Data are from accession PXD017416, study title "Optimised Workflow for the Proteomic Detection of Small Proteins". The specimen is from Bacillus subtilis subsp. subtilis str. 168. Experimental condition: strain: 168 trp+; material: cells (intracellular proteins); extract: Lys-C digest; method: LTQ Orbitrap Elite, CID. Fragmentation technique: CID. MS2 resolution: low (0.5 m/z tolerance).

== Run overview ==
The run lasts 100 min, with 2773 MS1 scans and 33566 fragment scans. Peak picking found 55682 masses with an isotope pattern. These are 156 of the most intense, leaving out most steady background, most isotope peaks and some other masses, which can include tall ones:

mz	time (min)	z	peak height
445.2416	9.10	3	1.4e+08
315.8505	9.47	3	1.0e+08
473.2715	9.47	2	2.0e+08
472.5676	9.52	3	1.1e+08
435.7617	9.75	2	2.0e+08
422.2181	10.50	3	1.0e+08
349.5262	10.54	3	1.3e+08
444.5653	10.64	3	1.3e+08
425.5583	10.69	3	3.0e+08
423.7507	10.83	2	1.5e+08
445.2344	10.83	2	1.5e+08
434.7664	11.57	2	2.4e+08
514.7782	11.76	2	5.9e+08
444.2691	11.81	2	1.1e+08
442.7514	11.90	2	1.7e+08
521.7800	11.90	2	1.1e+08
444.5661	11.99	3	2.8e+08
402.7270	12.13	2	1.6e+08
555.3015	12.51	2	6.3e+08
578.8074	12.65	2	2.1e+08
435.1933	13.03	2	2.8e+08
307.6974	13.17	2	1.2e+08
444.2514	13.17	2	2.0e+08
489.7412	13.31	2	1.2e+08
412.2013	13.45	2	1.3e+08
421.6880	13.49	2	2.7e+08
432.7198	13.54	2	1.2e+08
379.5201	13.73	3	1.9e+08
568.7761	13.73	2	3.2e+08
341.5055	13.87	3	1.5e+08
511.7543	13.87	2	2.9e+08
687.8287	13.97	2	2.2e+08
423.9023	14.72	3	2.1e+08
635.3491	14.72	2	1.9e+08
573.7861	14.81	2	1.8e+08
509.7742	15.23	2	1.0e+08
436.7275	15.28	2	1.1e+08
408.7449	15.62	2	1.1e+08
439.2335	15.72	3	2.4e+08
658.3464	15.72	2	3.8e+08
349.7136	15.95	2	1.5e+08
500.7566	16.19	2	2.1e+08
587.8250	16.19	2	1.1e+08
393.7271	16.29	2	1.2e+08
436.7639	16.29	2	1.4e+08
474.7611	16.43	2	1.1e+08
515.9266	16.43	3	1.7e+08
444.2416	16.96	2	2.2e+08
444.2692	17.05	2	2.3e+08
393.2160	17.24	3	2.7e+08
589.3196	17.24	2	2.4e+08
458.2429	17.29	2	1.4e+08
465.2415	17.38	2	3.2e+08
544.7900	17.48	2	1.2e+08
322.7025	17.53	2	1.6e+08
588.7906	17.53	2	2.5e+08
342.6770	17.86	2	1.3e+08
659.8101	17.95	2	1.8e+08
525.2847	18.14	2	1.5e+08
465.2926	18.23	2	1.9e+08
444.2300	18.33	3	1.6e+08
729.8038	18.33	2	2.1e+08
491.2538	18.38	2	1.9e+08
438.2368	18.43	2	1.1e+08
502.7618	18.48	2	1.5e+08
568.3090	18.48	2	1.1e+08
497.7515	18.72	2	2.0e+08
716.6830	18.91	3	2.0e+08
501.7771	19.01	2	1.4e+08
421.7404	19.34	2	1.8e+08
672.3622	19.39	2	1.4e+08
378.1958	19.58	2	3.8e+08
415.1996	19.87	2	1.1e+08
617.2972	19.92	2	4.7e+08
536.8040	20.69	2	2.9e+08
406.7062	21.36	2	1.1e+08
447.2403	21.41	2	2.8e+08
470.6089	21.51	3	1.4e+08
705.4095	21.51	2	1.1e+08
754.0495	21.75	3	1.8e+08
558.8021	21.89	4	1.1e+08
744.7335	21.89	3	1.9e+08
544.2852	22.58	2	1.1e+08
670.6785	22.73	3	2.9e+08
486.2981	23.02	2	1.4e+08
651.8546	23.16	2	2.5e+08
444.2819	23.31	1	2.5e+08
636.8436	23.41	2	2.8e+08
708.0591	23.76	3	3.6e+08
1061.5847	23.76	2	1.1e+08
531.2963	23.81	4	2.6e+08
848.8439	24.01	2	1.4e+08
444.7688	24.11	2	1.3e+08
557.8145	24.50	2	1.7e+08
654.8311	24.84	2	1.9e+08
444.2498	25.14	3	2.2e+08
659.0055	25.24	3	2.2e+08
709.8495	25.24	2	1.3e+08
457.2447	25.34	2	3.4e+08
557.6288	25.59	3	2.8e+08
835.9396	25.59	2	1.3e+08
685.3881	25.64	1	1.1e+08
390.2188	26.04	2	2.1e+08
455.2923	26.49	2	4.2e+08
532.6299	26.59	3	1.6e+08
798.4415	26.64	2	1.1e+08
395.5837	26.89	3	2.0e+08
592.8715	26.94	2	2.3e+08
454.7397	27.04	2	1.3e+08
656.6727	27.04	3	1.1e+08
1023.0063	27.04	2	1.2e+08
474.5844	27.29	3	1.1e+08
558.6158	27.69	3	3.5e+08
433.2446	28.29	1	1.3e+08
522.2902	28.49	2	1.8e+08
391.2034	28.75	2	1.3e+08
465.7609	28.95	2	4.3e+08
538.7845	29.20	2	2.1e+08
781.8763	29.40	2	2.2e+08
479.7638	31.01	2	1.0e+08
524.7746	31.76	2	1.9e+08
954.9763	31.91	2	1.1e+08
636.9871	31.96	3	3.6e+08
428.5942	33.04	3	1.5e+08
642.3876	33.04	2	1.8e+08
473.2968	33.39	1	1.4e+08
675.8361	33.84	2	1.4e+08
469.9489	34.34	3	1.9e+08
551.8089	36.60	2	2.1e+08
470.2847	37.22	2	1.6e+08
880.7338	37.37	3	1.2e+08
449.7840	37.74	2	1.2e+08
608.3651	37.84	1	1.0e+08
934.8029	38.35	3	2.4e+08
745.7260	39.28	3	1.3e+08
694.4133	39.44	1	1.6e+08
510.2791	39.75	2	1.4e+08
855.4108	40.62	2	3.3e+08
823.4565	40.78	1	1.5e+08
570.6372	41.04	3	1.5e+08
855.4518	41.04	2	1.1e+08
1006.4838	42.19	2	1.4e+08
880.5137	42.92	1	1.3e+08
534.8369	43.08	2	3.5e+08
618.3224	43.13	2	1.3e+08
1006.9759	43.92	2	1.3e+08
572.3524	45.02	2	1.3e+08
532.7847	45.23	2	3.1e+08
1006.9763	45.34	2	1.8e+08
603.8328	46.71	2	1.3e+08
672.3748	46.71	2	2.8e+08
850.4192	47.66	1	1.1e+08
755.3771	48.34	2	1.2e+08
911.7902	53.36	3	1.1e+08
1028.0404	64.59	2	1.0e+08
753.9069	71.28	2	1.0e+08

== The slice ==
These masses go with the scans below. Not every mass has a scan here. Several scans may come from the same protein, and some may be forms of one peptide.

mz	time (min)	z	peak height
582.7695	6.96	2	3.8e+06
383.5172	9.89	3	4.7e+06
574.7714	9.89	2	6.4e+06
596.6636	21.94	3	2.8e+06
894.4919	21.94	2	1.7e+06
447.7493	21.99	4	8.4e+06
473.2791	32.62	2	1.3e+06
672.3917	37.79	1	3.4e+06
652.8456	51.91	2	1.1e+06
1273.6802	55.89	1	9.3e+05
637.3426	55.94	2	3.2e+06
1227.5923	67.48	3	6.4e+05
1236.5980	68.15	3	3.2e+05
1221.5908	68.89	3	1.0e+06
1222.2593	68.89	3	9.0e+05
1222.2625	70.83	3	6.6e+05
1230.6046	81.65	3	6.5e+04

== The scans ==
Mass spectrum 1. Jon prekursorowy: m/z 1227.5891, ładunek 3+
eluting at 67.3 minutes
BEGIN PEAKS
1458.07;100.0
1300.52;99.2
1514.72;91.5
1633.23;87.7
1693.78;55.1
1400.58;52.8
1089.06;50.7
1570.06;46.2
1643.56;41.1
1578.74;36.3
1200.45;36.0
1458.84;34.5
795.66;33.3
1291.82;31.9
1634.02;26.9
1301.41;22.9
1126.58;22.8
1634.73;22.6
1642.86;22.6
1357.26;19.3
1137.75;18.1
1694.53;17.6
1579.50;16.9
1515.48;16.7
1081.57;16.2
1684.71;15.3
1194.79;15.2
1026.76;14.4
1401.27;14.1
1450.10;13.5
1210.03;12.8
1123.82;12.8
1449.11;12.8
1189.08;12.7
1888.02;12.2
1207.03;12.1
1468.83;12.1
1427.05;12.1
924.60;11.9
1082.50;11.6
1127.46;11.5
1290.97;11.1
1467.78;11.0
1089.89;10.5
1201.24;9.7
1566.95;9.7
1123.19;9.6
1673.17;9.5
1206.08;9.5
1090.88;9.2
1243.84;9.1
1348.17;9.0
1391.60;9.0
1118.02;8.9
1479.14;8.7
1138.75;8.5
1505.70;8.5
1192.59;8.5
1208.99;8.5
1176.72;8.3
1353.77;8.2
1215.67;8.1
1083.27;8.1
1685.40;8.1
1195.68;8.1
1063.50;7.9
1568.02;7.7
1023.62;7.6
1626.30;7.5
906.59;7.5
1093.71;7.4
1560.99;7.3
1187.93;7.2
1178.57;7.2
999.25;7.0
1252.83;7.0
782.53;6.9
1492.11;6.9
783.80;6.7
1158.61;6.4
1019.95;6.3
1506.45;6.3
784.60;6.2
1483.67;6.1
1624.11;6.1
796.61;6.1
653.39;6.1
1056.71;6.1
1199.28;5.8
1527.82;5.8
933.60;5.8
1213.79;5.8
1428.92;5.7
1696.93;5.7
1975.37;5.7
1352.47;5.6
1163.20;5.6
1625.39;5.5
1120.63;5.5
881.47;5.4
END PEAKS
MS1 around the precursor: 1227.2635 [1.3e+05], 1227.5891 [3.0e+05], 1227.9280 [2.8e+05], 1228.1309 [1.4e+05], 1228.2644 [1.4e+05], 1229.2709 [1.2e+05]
Annotation:
* 795.66 = y7+
* 924.60 = y8+
* 1023.62 = y9+
* 1137.75 = y10+
* 1252.83 = y11+
* 1353.77 = y12+
* 1468.83 = y13+
* 1696.93 = y15+
* 1200.45 = y21++
* 1300.52 = y23++
* 1357.26 = y24++
* 1400.58 = y25++
* 1458.07 = y26++
* 1514.72 = y27++
* 1578.74 = y28++
* 1643.56 = y29++
* 1693.78 = y30++
* 653.39 = b5+
* 881.47 = b7+
* 1081.57 = b9+
* 1194.79 = b10+
* 1428.92 = b12+
* 1120.63 = y10-NH3+
* 1291.82 = y23-H2O++
* 1570.06 = y28-H2O++
* 1063.50 = b9-H2O+
* 1176.72 = b10-H2O+
* 796.61 = y7+ iso1
* 1082.50 = b9+ iso1
* 1138.75 = y10+ iso1
* 1195.68 = b10+ iso1
Call: M(+15.99)FTEQLDSIISFAEELNEVN(+0.98)TDNVEPTTHVLK
ID confidence: speculative, 35%
Could also be: M(+15.99)FTEQLDSIISFAEELN(+0.98)EVNTDNVEPTTHVLK, speculative, 25%; other, tentative, 40%
The fragments leave the site open.
From: Glutamyl-tRNA(Gln) amidotransferase subunit C (gatC, O06492), if the peptide is right

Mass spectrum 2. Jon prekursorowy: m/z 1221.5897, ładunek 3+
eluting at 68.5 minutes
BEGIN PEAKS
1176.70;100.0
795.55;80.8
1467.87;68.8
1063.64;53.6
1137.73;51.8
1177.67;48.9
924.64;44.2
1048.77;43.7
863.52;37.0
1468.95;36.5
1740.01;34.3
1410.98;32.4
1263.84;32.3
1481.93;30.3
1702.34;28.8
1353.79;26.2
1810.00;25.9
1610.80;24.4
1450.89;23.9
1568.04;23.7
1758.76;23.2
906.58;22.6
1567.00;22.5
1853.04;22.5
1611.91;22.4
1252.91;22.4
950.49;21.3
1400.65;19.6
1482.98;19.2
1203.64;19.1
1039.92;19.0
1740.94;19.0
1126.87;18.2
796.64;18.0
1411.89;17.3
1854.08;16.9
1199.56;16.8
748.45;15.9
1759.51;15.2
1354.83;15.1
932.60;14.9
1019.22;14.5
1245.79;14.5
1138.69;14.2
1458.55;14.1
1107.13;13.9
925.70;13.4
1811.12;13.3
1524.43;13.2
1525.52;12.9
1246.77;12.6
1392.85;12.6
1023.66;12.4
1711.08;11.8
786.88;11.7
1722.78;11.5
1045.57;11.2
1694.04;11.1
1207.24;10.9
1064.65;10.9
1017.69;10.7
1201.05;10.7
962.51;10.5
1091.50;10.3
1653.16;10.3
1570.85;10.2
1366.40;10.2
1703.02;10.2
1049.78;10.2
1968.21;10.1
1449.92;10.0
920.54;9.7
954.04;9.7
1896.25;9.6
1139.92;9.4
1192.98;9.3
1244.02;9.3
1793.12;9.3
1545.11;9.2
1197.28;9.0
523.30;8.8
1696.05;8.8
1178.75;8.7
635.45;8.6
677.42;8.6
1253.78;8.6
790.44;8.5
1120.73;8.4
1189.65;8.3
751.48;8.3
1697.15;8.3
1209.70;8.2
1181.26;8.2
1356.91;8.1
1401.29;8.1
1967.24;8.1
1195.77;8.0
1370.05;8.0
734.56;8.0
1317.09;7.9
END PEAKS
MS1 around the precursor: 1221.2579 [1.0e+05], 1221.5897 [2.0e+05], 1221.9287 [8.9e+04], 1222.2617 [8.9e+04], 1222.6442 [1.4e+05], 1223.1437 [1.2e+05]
Annotation:
* 795.55 = y7+
* 924.64 = y8+
* 1023.66 = y9+
* 1137.73 = y10+
* 1252.91 = y11+
* 1353.79 = y12+
* 677.42 = y12++
* 1467.87 = y13+
* 734.56 = y13++
* 1567.00 = y14+
* 1696.05 = y15+
* 1810.00 = y16+
* 1126.87 = y20++
* 1244.02 = y22++
* 1356.91 = y24++
* 1400.65 = y25++
* 1263.84 = b22++
* 1653.16 = b29++
* 1702.34 = b30++
* 906.58 = y8-H2O+
* 1120.73 = y10-NH3+
* 1197.28 = b21-H2O++
* 1758.76 = y31++ or b31++
* 796.64 = y7+ iso1
* 925.70 = y8+ iso1
* 1138.69 = y10+ iso1
* 1253.78 = y11+ iso1
* 1354.83 = y12+ iso1
* 1468.95 = y13+ iso1
* 1568.04 = y14+ iso1
* 1697.15 = y15+ iso1
* 1811.12 = y16+ iso1
Call: M(+15.99)FTEQ(-17.03)LDSIISFAEELNEVNTDNVEPTTHVLK
ID confidence: tentative, 55%
Could also be: other, tentative, 45%
From: Glutamyl-tRNA(Gln) amidotransferase subunit C (gatC, O06492), if the peptide is right

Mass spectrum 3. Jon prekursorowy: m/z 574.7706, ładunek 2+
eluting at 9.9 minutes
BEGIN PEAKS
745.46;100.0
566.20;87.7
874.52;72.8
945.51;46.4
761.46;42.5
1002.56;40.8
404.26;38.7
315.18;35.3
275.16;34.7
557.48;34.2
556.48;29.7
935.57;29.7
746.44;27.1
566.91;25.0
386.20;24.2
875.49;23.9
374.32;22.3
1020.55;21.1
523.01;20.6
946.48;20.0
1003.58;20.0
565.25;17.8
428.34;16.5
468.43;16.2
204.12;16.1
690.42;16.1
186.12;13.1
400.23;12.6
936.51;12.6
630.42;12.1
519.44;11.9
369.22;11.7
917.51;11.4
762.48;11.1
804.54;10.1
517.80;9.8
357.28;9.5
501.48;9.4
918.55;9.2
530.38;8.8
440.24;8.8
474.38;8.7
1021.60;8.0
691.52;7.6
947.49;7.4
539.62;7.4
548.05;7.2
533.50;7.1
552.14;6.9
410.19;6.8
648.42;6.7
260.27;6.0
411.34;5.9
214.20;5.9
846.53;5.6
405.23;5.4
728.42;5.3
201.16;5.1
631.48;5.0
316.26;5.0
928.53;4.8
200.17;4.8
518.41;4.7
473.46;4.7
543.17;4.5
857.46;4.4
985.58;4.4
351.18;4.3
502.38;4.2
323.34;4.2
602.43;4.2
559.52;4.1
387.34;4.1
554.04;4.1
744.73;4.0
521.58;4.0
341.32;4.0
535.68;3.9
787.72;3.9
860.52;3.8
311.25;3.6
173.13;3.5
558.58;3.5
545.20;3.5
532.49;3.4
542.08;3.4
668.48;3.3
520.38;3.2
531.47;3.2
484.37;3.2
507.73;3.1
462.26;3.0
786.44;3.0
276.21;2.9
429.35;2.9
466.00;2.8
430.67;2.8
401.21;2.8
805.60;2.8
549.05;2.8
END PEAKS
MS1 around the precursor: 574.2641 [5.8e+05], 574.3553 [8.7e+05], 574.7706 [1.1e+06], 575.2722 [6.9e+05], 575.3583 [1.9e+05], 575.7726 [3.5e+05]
Annotation:
* 204.12 = y2+
* 275.16 = y3+
* 404.26 = y4+
* 519.44 = y5+
* 648.42 = y6+
* 804.54 = y7+
* 935.57 = y8+
* 468.43 = y8++
* 517.80 = y9++
* 214.20 = b2+
* 501.48 = b4+
* 630.42 = b5+
* 745.46 = b6+
* 874.52 = b7+
* 945.51 = b8+
* 1002.56 = b9+
* 786.44 = y7-H2O+
* 484.37 = b4-NH3+
* 728.42 = b6-NH3+
* 857.46 = b7-NH3+
* 928.53 = b8-NH3+
* 985.58 = b9-NH3+
* 602.43 = a5+
* 917.51 = y8-H2O+ or a8+
* 566.20 = prec-H2O++
* 405.23 = y4+ iso1
* 520.38 = y5+ iso1
* 631.48 = b5+ iso1
* 746.44 = b6+ iso1
* 805.60 = y7+ iso1
* 875.49 = b7+ iso1
* 936.51 = y8+ iso1
* 946.48 = b8+ iso1
* 1003.58 = b9+ iso1
Call: NVMREDEAGK
ID confidence: firm, 99%
From: Glutamyl-tRNA(Gln) amidotransferase subunit C (gatC, O06492)

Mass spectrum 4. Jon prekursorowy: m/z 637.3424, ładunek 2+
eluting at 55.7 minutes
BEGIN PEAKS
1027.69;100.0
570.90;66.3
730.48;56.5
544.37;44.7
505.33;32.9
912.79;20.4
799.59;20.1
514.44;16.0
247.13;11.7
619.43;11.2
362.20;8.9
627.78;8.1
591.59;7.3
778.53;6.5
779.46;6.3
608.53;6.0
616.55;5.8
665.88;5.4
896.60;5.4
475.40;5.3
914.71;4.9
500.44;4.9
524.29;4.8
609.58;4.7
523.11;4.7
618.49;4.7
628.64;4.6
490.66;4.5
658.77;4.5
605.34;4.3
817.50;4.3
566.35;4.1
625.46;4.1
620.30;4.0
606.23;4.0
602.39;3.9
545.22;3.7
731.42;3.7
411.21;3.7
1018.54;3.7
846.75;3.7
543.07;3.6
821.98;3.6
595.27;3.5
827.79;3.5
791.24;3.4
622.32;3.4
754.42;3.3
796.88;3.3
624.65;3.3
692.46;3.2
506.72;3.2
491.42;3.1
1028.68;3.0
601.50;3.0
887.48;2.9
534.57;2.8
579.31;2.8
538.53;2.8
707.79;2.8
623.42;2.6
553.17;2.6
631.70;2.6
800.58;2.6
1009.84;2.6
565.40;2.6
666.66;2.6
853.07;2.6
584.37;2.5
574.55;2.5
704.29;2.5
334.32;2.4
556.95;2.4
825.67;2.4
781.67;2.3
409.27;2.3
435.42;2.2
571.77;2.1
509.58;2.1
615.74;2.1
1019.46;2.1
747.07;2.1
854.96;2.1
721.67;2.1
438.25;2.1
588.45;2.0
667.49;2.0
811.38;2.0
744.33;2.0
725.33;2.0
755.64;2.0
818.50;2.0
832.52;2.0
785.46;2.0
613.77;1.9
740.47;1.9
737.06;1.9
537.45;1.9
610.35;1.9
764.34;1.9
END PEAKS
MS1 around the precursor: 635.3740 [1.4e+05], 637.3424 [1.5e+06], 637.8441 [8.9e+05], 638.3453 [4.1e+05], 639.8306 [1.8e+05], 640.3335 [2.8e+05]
Annotation:
* 247.13 = y2+
* 544.37 = y5+
* 799.59 = y7+
* 912.79 = y8+
* 362.20 = b3+
* 475.40 = b4+
* 730.48 = b6+
* 1027.69 = b9+
* 514.44 = b9++
* 570.90 = b10++
* 625.46 = y6-H2O+
* 896.60 = b8-H2O+
* 334.32 = a3+
* 545.22 = y5+ iso1
* 731.42 = b6+ iso1
* 800.58 = y7+ iso1
* 1028.68 = b9+ iso1
Call: (+26.02)-DGYIRVPSILD
ID confidence: good, 85%
Could also be: other, speculative, 15%
From: Glutamyl-tRNA(Gln) amidotransferase subunit C (gatC, O06492)

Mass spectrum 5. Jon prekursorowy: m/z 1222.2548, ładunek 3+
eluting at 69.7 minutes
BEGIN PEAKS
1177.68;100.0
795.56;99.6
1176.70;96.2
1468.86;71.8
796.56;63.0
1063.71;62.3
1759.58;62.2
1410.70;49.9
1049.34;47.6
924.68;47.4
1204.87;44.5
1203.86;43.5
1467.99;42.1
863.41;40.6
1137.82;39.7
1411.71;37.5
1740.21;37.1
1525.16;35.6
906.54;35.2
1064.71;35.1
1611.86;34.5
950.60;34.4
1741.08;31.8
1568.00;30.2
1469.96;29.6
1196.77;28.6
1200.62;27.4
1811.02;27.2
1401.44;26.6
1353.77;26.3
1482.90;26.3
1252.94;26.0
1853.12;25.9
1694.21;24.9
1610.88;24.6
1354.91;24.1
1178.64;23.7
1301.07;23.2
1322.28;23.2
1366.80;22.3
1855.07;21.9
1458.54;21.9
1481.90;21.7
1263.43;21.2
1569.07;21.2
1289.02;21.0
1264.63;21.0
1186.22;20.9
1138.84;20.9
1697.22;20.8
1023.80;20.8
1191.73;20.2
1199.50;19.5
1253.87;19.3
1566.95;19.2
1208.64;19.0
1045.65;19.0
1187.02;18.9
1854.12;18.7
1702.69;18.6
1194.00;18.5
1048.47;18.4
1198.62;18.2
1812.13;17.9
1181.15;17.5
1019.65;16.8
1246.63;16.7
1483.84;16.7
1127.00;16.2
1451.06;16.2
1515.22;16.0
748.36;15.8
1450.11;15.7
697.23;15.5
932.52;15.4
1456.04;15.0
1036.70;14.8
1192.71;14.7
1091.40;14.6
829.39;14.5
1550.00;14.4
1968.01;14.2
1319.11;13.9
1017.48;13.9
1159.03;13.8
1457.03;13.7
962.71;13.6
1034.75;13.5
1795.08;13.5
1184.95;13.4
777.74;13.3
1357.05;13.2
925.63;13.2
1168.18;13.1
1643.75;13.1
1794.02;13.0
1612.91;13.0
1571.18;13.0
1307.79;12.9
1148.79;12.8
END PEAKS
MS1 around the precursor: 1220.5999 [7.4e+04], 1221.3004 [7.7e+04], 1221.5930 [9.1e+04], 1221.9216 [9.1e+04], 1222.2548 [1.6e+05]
Annotation:
* 795.56 = y7+
* 924.68 = y8+
* 1023.80 = y9+
* 1137.82 = y10+
* 1353.77 = y12+
* 1468.86 = y13+
* 1568.00 = y14+
* 1811.02 = y16+
* 962.71 = y17++
* 1200.62 = y21++
* 1301.07 = y23++
* 1458.54 = y26++
* 1515.22 = y27++
* 1643.75 = y29++
* 1694.21 = y30++
* 1794.02 = y16-NH3+
* 796.56 = y7+ iso1
* 925.63 = y8+ iso1
* 1138.84 = y10+ iso1
* 1354.91 = y12+ iso1
* 1469.96 = y13+ iso1
* 1569.07 = y14+ iso1
* 1795.08 = y16-NH3+ iso1
* 1812.13 = y16+ iso1
Call: MFTEQLDSIISFAEELNEVN(+0.98)TDNVEPTTHVLK
ID confidence: tentative, 55%
Could also be: MFTEQLDSIISFAEELN(+0.98)EVNTDNVEPTTHVLK, speculative, 20%; MFTEQLDSIISFAEELNEVNTDN(+0.98)VEPTTHVLK, speculative, 15%
The fragments leave the site open.
From: Glutamyl-tRNA(Gln) amidotransferase subunit C (gatC, O06492)

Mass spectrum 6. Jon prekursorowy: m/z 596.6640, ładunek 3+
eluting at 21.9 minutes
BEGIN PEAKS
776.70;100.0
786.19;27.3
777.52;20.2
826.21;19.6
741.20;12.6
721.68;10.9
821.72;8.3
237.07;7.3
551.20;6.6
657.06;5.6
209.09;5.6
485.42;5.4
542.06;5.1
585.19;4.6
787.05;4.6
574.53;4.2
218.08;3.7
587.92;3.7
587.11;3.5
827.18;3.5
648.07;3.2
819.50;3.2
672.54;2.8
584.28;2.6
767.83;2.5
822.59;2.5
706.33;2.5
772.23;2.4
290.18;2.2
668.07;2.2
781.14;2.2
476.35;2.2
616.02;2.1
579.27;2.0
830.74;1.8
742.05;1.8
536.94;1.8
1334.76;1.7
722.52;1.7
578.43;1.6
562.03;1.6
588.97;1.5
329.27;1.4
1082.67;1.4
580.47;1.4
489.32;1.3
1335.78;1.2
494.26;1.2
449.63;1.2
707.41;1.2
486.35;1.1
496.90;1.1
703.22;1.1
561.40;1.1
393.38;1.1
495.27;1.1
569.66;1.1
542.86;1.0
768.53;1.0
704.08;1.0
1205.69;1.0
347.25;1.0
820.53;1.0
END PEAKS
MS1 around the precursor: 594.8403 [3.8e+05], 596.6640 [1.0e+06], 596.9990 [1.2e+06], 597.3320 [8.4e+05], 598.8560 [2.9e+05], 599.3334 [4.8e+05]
Annotation:
* 218.08 = y2+
* 706.33 = y6+
* 819.50 = y7+
* 616.02 = y11++
* 672.54 = y12++
* 741.20 = y13++
* 776.70 = y14++
* 826.21 = y15++
* 551.20 = y15+++
* 237.07 = b2+
* 485.42 = b9++
* 657.06 = b12++
* 721.68 = b13++
* 786.19 = b14++
* 821.72 = b15++
* 587.11 = y5-H2O+
* 290.18 = b3-H2O+
* 209.09 = a2+
* 707.41 = y6+ iso1
* 820.53 = y7+ iso1
Call: HVAHLARLAITEEEAK
ID confidence: firm, 99%
From: Glutamyl-tRNA(Gln) amidotransferase subunit C (gatC, O06492)

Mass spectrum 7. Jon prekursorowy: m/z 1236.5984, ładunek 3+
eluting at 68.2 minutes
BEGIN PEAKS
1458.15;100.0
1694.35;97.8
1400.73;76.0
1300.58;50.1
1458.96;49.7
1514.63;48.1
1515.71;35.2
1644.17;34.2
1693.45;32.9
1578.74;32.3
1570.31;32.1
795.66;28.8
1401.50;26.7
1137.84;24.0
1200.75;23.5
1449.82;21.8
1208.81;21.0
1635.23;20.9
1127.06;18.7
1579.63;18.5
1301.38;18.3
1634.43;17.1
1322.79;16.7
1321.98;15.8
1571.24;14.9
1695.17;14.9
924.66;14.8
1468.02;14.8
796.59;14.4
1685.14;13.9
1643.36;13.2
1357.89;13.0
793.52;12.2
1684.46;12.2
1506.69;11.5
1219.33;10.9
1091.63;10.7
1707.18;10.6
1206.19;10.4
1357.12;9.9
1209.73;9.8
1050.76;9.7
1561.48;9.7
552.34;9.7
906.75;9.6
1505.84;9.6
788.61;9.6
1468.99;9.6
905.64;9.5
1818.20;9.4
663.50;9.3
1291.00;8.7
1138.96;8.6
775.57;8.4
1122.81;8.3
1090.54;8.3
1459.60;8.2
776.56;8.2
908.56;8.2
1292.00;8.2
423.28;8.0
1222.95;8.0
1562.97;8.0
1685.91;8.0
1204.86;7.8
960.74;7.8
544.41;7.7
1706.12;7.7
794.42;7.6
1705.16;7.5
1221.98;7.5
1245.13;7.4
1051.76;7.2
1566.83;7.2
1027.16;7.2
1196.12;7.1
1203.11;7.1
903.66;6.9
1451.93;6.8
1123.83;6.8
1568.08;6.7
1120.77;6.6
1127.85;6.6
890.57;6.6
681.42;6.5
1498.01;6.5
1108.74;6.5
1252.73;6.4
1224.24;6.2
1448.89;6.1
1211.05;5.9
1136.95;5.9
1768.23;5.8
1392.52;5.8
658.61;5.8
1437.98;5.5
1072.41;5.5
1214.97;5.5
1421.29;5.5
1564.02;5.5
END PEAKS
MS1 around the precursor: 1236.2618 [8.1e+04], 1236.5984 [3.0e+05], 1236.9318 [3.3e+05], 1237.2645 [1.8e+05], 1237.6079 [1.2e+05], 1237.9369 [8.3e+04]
Annotation:
* 795.66 = y7+
* 924.66 = y8+
* 1137.84 = y10+
* 1252.73 = y11+
* 1566.83 = y14+
* 905.64 = y16++
* 1300.58 = y23++
* 1357.12 = y24++
* 1458.15 = y26++
* 1514.63 = y27++
* 1578.74 = y28++
* 1693.45 = y30++
* 1505.84 = b26++
* 1449.82 = y13-H2O+
* 1684.46 = y30-H2O++
* 796.59 = y7+ iso1
* 1138.96 = y10+ iso1
Call: (+27.99)-M(+15.99)FTEQLDSIISFAEELNEVNTDNVEPTTHVLK
ID confidence: speculative, 25%
Could also be: M(+15.99)FT(+27.99)EQLDSIISFAEELNEVNTDNVEPTTHVLK, speculative, 10%; other, fair, 65%
The fragments leave the site open.
From: Glutamyl-tRNA(Gln) amidotransferase subunit C (gatC, O06492), if the peptide is right

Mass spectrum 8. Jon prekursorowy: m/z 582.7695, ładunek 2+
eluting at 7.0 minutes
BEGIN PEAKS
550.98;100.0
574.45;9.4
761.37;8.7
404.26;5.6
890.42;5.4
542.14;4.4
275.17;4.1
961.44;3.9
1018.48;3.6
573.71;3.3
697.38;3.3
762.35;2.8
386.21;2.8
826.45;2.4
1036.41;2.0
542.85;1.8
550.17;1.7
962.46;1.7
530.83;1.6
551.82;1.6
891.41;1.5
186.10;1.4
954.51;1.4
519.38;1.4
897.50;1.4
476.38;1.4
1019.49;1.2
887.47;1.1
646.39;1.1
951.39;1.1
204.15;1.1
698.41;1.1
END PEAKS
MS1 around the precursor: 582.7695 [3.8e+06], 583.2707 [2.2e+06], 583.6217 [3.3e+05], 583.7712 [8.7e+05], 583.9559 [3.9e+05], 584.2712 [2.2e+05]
Against scan 3, this peptide measures about 16.00 Da heavier. Recurring here: that scan's y2+, y3+ and y4+. Moved by the same mass: that scan's b6+ to 761.37, b7+ to 890.42, b8+ to 961.44, b9+ to 1018.48.
Annotation:
* 204.15 = y2+
* 275.17 = y3+
* 404.26 = y4+
* 761.37 = b6+
* 890.42 = b7+
* 961.44 = b8+
* 1018.48 = b9+
* 386.21 = y4-H2O+
* 573.71 = prec-H2O++
* 762.35 = b6+ iso1
* 891.41 = b7+ iso1
* 962.46 = b8+ iso1
* 1019.49 = b9+ iso1
Call: NVM(+15.99)REDEAGK
ID confidence: firm, 99%
From: Glutamyl-tRNA(Gln) amidotransferase subunit C (gatC, O06492)

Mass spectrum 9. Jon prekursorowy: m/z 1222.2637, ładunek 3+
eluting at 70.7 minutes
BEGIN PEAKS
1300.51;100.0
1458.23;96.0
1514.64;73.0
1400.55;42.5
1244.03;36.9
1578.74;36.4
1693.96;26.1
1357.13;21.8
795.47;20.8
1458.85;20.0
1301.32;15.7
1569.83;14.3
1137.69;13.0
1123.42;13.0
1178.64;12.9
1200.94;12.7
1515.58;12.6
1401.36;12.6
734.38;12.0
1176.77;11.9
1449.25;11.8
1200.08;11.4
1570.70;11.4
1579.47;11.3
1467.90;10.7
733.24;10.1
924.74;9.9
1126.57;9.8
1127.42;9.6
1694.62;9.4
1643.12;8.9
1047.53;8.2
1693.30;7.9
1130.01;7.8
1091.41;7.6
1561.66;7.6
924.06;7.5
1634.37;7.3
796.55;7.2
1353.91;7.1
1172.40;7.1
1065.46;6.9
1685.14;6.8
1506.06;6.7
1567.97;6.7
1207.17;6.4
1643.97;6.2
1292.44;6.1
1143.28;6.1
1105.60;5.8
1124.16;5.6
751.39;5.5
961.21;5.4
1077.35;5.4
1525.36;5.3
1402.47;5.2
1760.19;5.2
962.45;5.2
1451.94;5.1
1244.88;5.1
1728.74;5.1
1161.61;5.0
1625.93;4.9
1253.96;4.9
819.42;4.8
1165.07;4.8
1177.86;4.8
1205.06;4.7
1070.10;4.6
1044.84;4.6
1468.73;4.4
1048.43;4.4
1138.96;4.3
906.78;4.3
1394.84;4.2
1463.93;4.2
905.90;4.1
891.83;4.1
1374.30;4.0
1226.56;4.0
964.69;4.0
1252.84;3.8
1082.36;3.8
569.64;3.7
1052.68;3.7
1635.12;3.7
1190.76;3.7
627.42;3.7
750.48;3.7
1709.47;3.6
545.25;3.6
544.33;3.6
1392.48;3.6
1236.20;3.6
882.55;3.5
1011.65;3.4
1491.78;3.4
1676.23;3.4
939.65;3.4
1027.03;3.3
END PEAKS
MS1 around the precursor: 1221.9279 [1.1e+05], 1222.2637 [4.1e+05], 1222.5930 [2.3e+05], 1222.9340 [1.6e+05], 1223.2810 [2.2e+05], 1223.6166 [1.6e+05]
Annotation:
* 795.47 = y7+
* 924.74 = y8+
* 1137.69 = y10+
* 1252.84 = y11+
* 1567.97 = y14+
* 1027.03 = y18++
* 1200.94 = y21++
* 1244.03 = y22++
* 1300.51 = y23++
* 1357.13 = y24++
* 1400.55 = y25++
* 1458.23 = y26++
* 1514.64 = y27++
* 1578.74 = y28++
* 1643.12 = y29++
* 1693.96 = y30++
* 750.48 = b6+
* 1065.46 = b9+
* 1178.64 = b10+
* 1449.25 = y26-H2O++
* 1569.83 = y28-H2O++
* 1047.53 = b9-H2O+
* 1161.61 = b10-NH3+
* 796.55 = y7+ iso1
Call: MFTEQLDSIISFAEELNEVN(+0.98)TDNVEPTTHVLK
ID confidence: tentative, 50%
Could also be: MFTEQLDSIISFAEELN(+0.98)EVNTDNVEPTTHVLK, tentative, 40%; MFTEQLDSIISFAEELNEVNTDN(+0.98)VEPTTHVLK, speculative, 5%
The fragments leave the site open.
From: Glutamyl-tRNA(Gln) amidotransferase subunit C (gatC, O06492)

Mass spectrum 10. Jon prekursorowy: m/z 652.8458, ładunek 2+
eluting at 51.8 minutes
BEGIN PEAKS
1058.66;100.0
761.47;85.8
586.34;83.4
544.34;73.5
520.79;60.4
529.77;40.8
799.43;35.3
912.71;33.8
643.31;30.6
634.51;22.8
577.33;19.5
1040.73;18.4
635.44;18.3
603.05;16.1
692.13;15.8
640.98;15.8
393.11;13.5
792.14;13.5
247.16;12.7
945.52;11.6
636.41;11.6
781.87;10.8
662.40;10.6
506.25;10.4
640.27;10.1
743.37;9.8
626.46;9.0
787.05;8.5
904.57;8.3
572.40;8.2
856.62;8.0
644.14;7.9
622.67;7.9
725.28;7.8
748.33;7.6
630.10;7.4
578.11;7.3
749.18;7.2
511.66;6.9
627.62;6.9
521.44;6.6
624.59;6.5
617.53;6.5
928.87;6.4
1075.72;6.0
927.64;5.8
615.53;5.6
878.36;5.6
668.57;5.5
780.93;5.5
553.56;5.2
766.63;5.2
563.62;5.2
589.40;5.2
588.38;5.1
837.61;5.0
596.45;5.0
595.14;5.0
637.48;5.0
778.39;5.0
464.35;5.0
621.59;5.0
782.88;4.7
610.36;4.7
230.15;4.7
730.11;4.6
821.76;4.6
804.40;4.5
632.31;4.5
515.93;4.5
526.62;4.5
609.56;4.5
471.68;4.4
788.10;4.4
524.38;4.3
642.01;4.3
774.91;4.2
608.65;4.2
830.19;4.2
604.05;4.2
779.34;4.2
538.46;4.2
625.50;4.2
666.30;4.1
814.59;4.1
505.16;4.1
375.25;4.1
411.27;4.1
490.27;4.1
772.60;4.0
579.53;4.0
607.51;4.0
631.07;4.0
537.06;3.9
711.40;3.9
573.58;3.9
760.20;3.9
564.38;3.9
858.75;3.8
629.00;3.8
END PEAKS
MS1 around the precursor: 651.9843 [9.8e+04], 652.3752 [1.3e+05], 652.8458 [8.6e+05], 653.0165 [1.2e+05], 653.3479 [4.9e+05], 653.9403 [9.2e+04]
Relative to scan 4, this peptide measures about 31.01 Da heavier. The peaks in common include scan 4's y2+, y5+, y7+ and y8+. Shifted by that mass, divided by the ion's charge: that scan's b3+ to 393.11, b4+ to 506.25, b6+ to 761.47, b9+ to 1058.66, b10++ to 586.34.
Annotation:
* 247.16 = y2+
* 544.34 = y5+
* 643.31 = y6+
* 799.43 = y7+
* 912.71 = y8+
* 1075.72 = y9+
* 230.15 = b2+
* 393.11 = b3+
* 506.25 = b4+
* 662.40 = b5+
* 761.47 = b6+
* 945.52 = b8+
* 1058.66 = b9+
* 586.34 = b10++
* 375.25 = b3-H2O+
* 743.37 = b6-H2O+
* 644.14 = y6+ iso1
Call: (+57.02)-DGYIRVPSILD
ID confidence: tentative, 55%
Could also be: D(+57.02)GYIRVPSILD, speculative, 15%; other, speculative, 30%
The fragments leave the site open.
From: Glutamyl-tRNA(Gln) amidotransferase subunit C (gatC, O06492), if the peptide is right

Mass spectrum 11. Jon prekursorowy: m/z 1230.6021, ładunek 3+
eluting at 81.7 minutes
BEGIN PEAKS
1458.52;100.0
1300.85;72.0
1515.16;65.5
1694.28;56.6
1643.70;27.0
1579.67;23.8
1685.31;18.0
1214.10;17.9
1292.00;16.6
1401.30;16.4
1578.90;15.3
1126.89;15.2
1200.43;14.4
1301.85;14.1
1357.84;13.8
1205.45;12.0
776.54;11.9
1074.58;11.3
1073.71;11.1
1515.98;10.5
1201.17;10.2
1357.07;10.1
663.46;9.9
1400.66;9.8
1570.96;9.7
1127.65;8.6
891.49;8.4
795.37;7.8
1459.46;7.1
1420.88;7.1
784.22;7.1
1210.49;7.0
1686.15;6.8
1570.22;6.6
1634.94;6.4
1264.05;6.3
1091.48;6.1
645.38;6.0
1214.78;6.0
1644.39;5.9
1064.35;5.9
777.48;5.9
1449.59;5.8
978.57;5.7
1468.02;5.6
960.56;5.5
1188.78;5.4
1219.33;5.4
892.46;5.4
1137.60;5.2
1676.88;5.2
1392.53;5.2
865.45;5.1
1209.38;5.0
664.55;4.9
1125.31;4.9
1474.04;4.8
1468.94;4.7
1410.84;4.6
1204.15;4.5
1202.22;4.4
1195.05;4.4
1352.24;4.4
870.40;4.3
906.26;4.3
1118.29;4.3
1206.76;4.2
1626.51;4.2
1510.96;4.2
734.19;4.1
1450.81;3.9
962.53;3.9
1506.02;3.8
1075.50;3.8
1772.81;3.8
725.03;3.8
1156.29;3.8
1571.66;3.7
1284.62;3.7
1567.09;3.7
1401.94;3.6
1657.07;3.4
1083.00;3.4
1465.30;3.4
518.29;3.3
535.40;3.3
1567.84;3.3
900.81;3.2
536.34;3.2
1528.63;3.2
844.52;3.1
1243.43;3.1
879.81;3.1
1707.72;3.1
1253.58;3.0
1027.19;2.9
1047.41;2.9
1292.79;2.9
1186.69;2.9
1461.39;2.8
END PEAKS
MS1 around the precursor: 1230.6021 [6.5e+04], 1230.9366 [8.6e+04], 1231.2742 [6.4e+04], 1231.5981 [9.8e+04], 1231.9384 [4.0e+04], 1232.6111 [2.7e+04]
Annotation:
* 1468.02 = y13+
* 1567.09 = y14+
* 1126.89 = y20++
* 1200.43 = y21++
* 1357.07 = y24++
* 1400.66 = y25++
* 535.40 = b4+
* 663.46 = b5+
* 776.54 = b6+
* 891.49 = b7+
* 978.57 = b8+
* 645.38 = b5-H2O+
* 960.56 = b8-H2O+
* 1073.71 = b9-H2O+
* 1074.58 = b9-NH3+
* 1186.69 = b10-H2O+
* 664.55 = b5+ iso1
* 777.48 = b6+ iso1
* 892.46 = b7+ iso1
* 1075.50 = b9-NH3+ iso1
* 1468.94 = y13+ iso1
Call: (+26.02)-MFTEQLDSIISFAEELNEVNTDNVEPTTHVLK
ID confidence: tentative, 40%
Could also be: other, tentative, 60%
From: Glutamyl-tRNA(Gln) amidotransferase subunit C (gatC, O06492), if the peptide is right

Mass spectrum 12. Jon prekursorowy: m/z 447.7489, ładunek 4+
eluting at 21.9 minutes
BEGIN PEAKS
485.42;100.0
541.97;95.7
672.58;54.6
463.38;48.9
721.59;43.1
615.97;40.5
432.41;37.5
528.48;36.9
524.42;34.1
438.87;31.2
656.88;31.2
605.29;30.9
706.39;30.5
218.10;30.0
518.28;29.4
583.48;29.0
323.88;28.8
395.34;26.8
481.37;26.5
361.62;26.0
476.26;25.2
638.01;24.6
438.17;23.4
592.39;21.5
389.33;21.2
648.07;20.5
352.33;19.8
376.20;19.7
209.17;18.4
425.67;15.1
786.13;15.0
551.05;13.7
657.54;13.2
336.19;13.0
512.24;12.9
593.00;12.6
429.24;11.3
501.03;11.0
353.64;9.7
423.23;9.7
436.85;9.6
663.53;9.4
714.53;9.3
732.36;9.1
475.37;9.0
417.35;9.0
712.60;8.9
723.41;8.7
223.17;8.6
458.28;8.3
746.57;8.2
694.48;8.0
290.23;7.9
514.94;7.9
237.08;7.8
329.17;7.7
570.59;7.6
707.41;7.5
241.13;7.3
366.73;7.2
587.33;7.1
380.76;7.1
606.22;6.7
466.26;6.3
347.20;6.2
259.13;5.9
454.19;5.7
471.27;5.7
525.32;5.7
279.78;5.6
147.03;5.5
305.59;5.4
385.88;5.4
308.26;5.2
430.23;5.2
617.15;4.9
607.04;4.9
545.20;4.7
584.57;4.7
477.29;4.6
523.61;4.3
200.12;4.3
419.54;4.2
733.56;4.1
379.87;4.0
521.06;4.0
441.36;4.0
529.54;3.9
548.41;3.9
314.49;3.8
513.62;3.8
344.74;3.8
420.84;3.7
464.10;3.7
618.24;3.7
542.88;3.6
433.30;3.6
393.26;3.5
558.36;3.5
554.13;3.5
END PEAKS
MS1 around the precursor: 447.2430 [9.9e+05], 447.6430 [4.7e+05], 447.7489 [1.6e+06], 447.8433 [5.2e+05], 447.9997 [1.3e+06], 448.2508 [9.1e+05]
Same neutral mass as scan 6, at another charge and at about the same time. Shared peaks include that scan's b9++, b12++, b13++, b14++, y2+, y6+, y11++ and y12++.
Annotation:
* 147.03 = y1+
* 218.10 = y2+
* 347.20 = y3+
* 476.26 = y4+
* 605.29 = y5+
* 706.39 = y6+
* 615.97 = y11++
* 672.58 = y12++
* 237.08 = b2+
* 308.26 = b3+
* 223.17 = b4++
* 558.36 = b5+
* 485.42 = b9++
* 541.97 = b10++
* 592.39 = b11++
* 656.88 = b12++
* 721.59 = b13++
* 786.13 = b14++
* 524.42 = b14+++
* 458.28 = y4-H2O+
* 583.48 = b11-H2O++
* 648.07 = b12-H2O++
* 712.60 = b13-H2O++
* 209.17 = a2+
* 477.29 = y4+ iso1
* 606.22 = y5+ iso1
* 707.41 = y6+ iso1
Call: HVAHLARLAITEEEAK
ID confidence: firm, 99%
From: Glutamyl-tRNA(Gln) amidotransferase subunit C (gatC, O06492)

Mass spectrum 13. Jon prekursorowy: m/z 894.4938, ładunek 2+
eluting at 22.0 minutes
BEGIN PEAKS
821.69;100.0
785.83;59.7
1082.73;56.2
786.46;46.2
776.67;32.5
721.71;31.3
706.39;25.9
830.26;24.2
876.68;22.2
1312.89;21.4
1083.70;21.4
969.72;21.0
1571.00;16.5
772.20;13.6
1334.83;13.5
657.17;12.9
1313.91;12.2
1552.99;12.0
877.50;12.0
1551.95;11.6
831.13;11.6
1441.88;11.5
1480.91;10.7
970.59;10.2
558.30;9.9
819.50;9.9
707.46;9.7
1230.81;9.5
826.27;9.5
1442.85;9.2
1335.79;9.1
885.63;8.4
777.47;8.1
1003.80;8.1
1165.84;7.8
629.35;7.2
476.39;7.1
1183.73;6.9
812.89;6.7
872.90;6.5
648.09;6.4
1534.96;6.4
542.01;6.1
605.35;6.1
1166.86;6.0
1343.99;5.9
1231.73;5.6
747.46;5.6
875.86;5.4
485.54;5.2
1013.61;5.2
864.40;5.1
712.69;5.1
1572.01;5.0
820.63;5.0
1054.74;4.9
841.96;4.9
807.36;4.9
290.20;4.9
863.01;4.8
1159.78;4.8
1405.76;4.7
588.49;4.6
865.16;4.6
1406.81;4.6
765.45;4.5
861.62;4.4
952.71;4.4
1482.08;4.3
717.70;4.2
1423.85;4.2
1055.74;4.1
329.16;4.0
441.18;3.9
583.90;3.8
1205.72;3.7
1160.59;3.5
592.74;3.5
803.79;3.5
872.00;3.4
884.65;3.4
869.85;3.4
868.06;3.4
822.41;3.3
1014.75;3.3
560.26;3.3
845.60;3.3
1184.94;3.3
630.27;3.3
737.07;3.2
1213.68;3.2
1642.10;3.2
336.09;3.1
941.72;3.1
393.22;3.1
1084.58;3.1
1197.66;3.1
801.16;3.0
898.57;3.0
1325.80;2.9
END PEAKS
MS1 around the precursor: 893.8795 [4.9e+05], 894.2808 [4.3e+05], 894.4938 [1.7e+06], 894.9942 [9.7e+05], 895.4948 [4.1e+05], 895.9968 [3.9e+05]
The same neutral mass as scan 6, at another charge and at about the same time. Recurring here: that scan's b12++, b13++, b15++, y6+, y7+, y14++ and y15++.
Annotation:
* 476.39 = y4+
* 605.35 = y5+
* 706.39 = y6+
* 819.50 = y7+
* 1003.80 = y9+
* 1159.78 = y10+
* 1230.81 = y11+
* 1343.99 = y12+
* 1480.91 = y13+
* 1551.95 = y14+
* 776.67 = y14++
* 826.27 = y15++
* 558.30 = b5+
* 629.35 = b6+
* 898.57 = b8+
* 969.72 = b9+
* 1082.73 = b10+
* 1183.73 = b11+
* 1312.89 = b12+
* 657.17 = b12++
* 1441.88 = b13+
* 721.71 = b13++
* 1571.00 = b14+
* 1642.10 = b15+
* 821.69 = b15++
* 1213.68 = y11-NH3+
* 1325.80 = y12-H2O+
* 1534.96 = y14-NH3+
* 290.20 = b3-H2O+
* 952.71 = b9-NH3+
* 1165.84 = b11-H2O+
* 1423.85 = b13-H2O+
* 1054.74 = a10+
* 885.63 = prec-H2O++
* 630.27 = b6+ iso1
* 707.46 = y6+ iso1
* 820.63 = y7+ iso1
* 970.59 = b9+ iso1
* 1083.70 = b10+ iso1
* 1160.59 = y10+ iso1
* 1231.73 = y11+ iso1
* 1313.91 = b12+ iso1
* 1442.85 = b13+ iso1
* 1482.08 = y13+ iso1
* 1552.99 = y14+ iso1
* 1572.01 = b14+ iso1
Call: HVAHLARLAITEEEAK
ID confidence: firm, 99%
From: Glutamyl-tRNA(Gln) amidotransferase subunit C (gatC, O06492)

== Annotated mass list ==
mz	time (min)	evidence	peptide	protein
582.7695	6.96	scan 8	NVM(+15.99)REDEAGK	gatC
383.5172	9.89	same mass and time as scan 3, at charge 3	NVMREDEAGK	gatC
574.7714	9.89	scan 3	NVMREDEAGK	gatC
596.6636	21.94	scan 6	HVAHLARLAITEEEAK	gatC
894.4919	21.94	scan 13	HVAHLARLAITEEEAK	gatC
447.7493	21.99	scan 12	HVAHLARLAITEEEAK	gatC
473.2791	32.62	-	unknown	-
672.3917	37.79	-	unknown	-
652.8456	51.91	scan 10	(+57.02)-DGYIRVPSILD (uncertain)	gatC, if the peptide is right
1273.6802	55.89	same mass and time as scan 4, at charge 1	(+26.02)-DGYIRVPSILD	gatC
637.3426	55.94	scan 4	(+26.02)-DGYIRVPSILD	gatC
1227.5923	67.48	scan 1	M(+15.99)FTEQLDSIISFAEELNEVN(+0.98)TDNVEPTTHVLK (only a guess)	gatC, if the peptide is right
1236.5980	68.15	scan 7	(+27.99)-M(+15.99)FTEQLDSIISFAEELNEVNTDNVEPTTHVLK (only a guess)	gatC, if the peptide is right
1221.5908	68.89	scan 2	M(+15.99)FTEQ(-17.03)LDSIISFAEELNEVNTDNVEPTTHVLK (uncertain)	gatC, if the peptide is right
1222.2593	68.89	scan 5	MFTEQLDSIISFAEELNEVN(+0.98)TDNVEPTTHVLK (site uncertain)	gatC
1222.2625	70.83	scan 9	MFTEQLDSIISFAEELNEVN(+0.98)TDNVEPTTHVLK (site uncertain)	gatC
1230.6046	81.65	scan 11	(+26.02)-MFTEQLDSIISFAEELNEVNTDNVEPTTHVLK (only a guess)	gatC, if the peptide is right

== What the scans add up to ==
- Scans 3, 4, 5, 6, 8, 9, 12 and 13: 4 peptides of Glutamyl-tRNA(Gln) amidotransferase subunit C (gatC, O06492). These scans cover residues 11-58, 61-70 and 86-96 of its 96 residues. Scans 1, 2, 7, 10 and 11 may belong here too.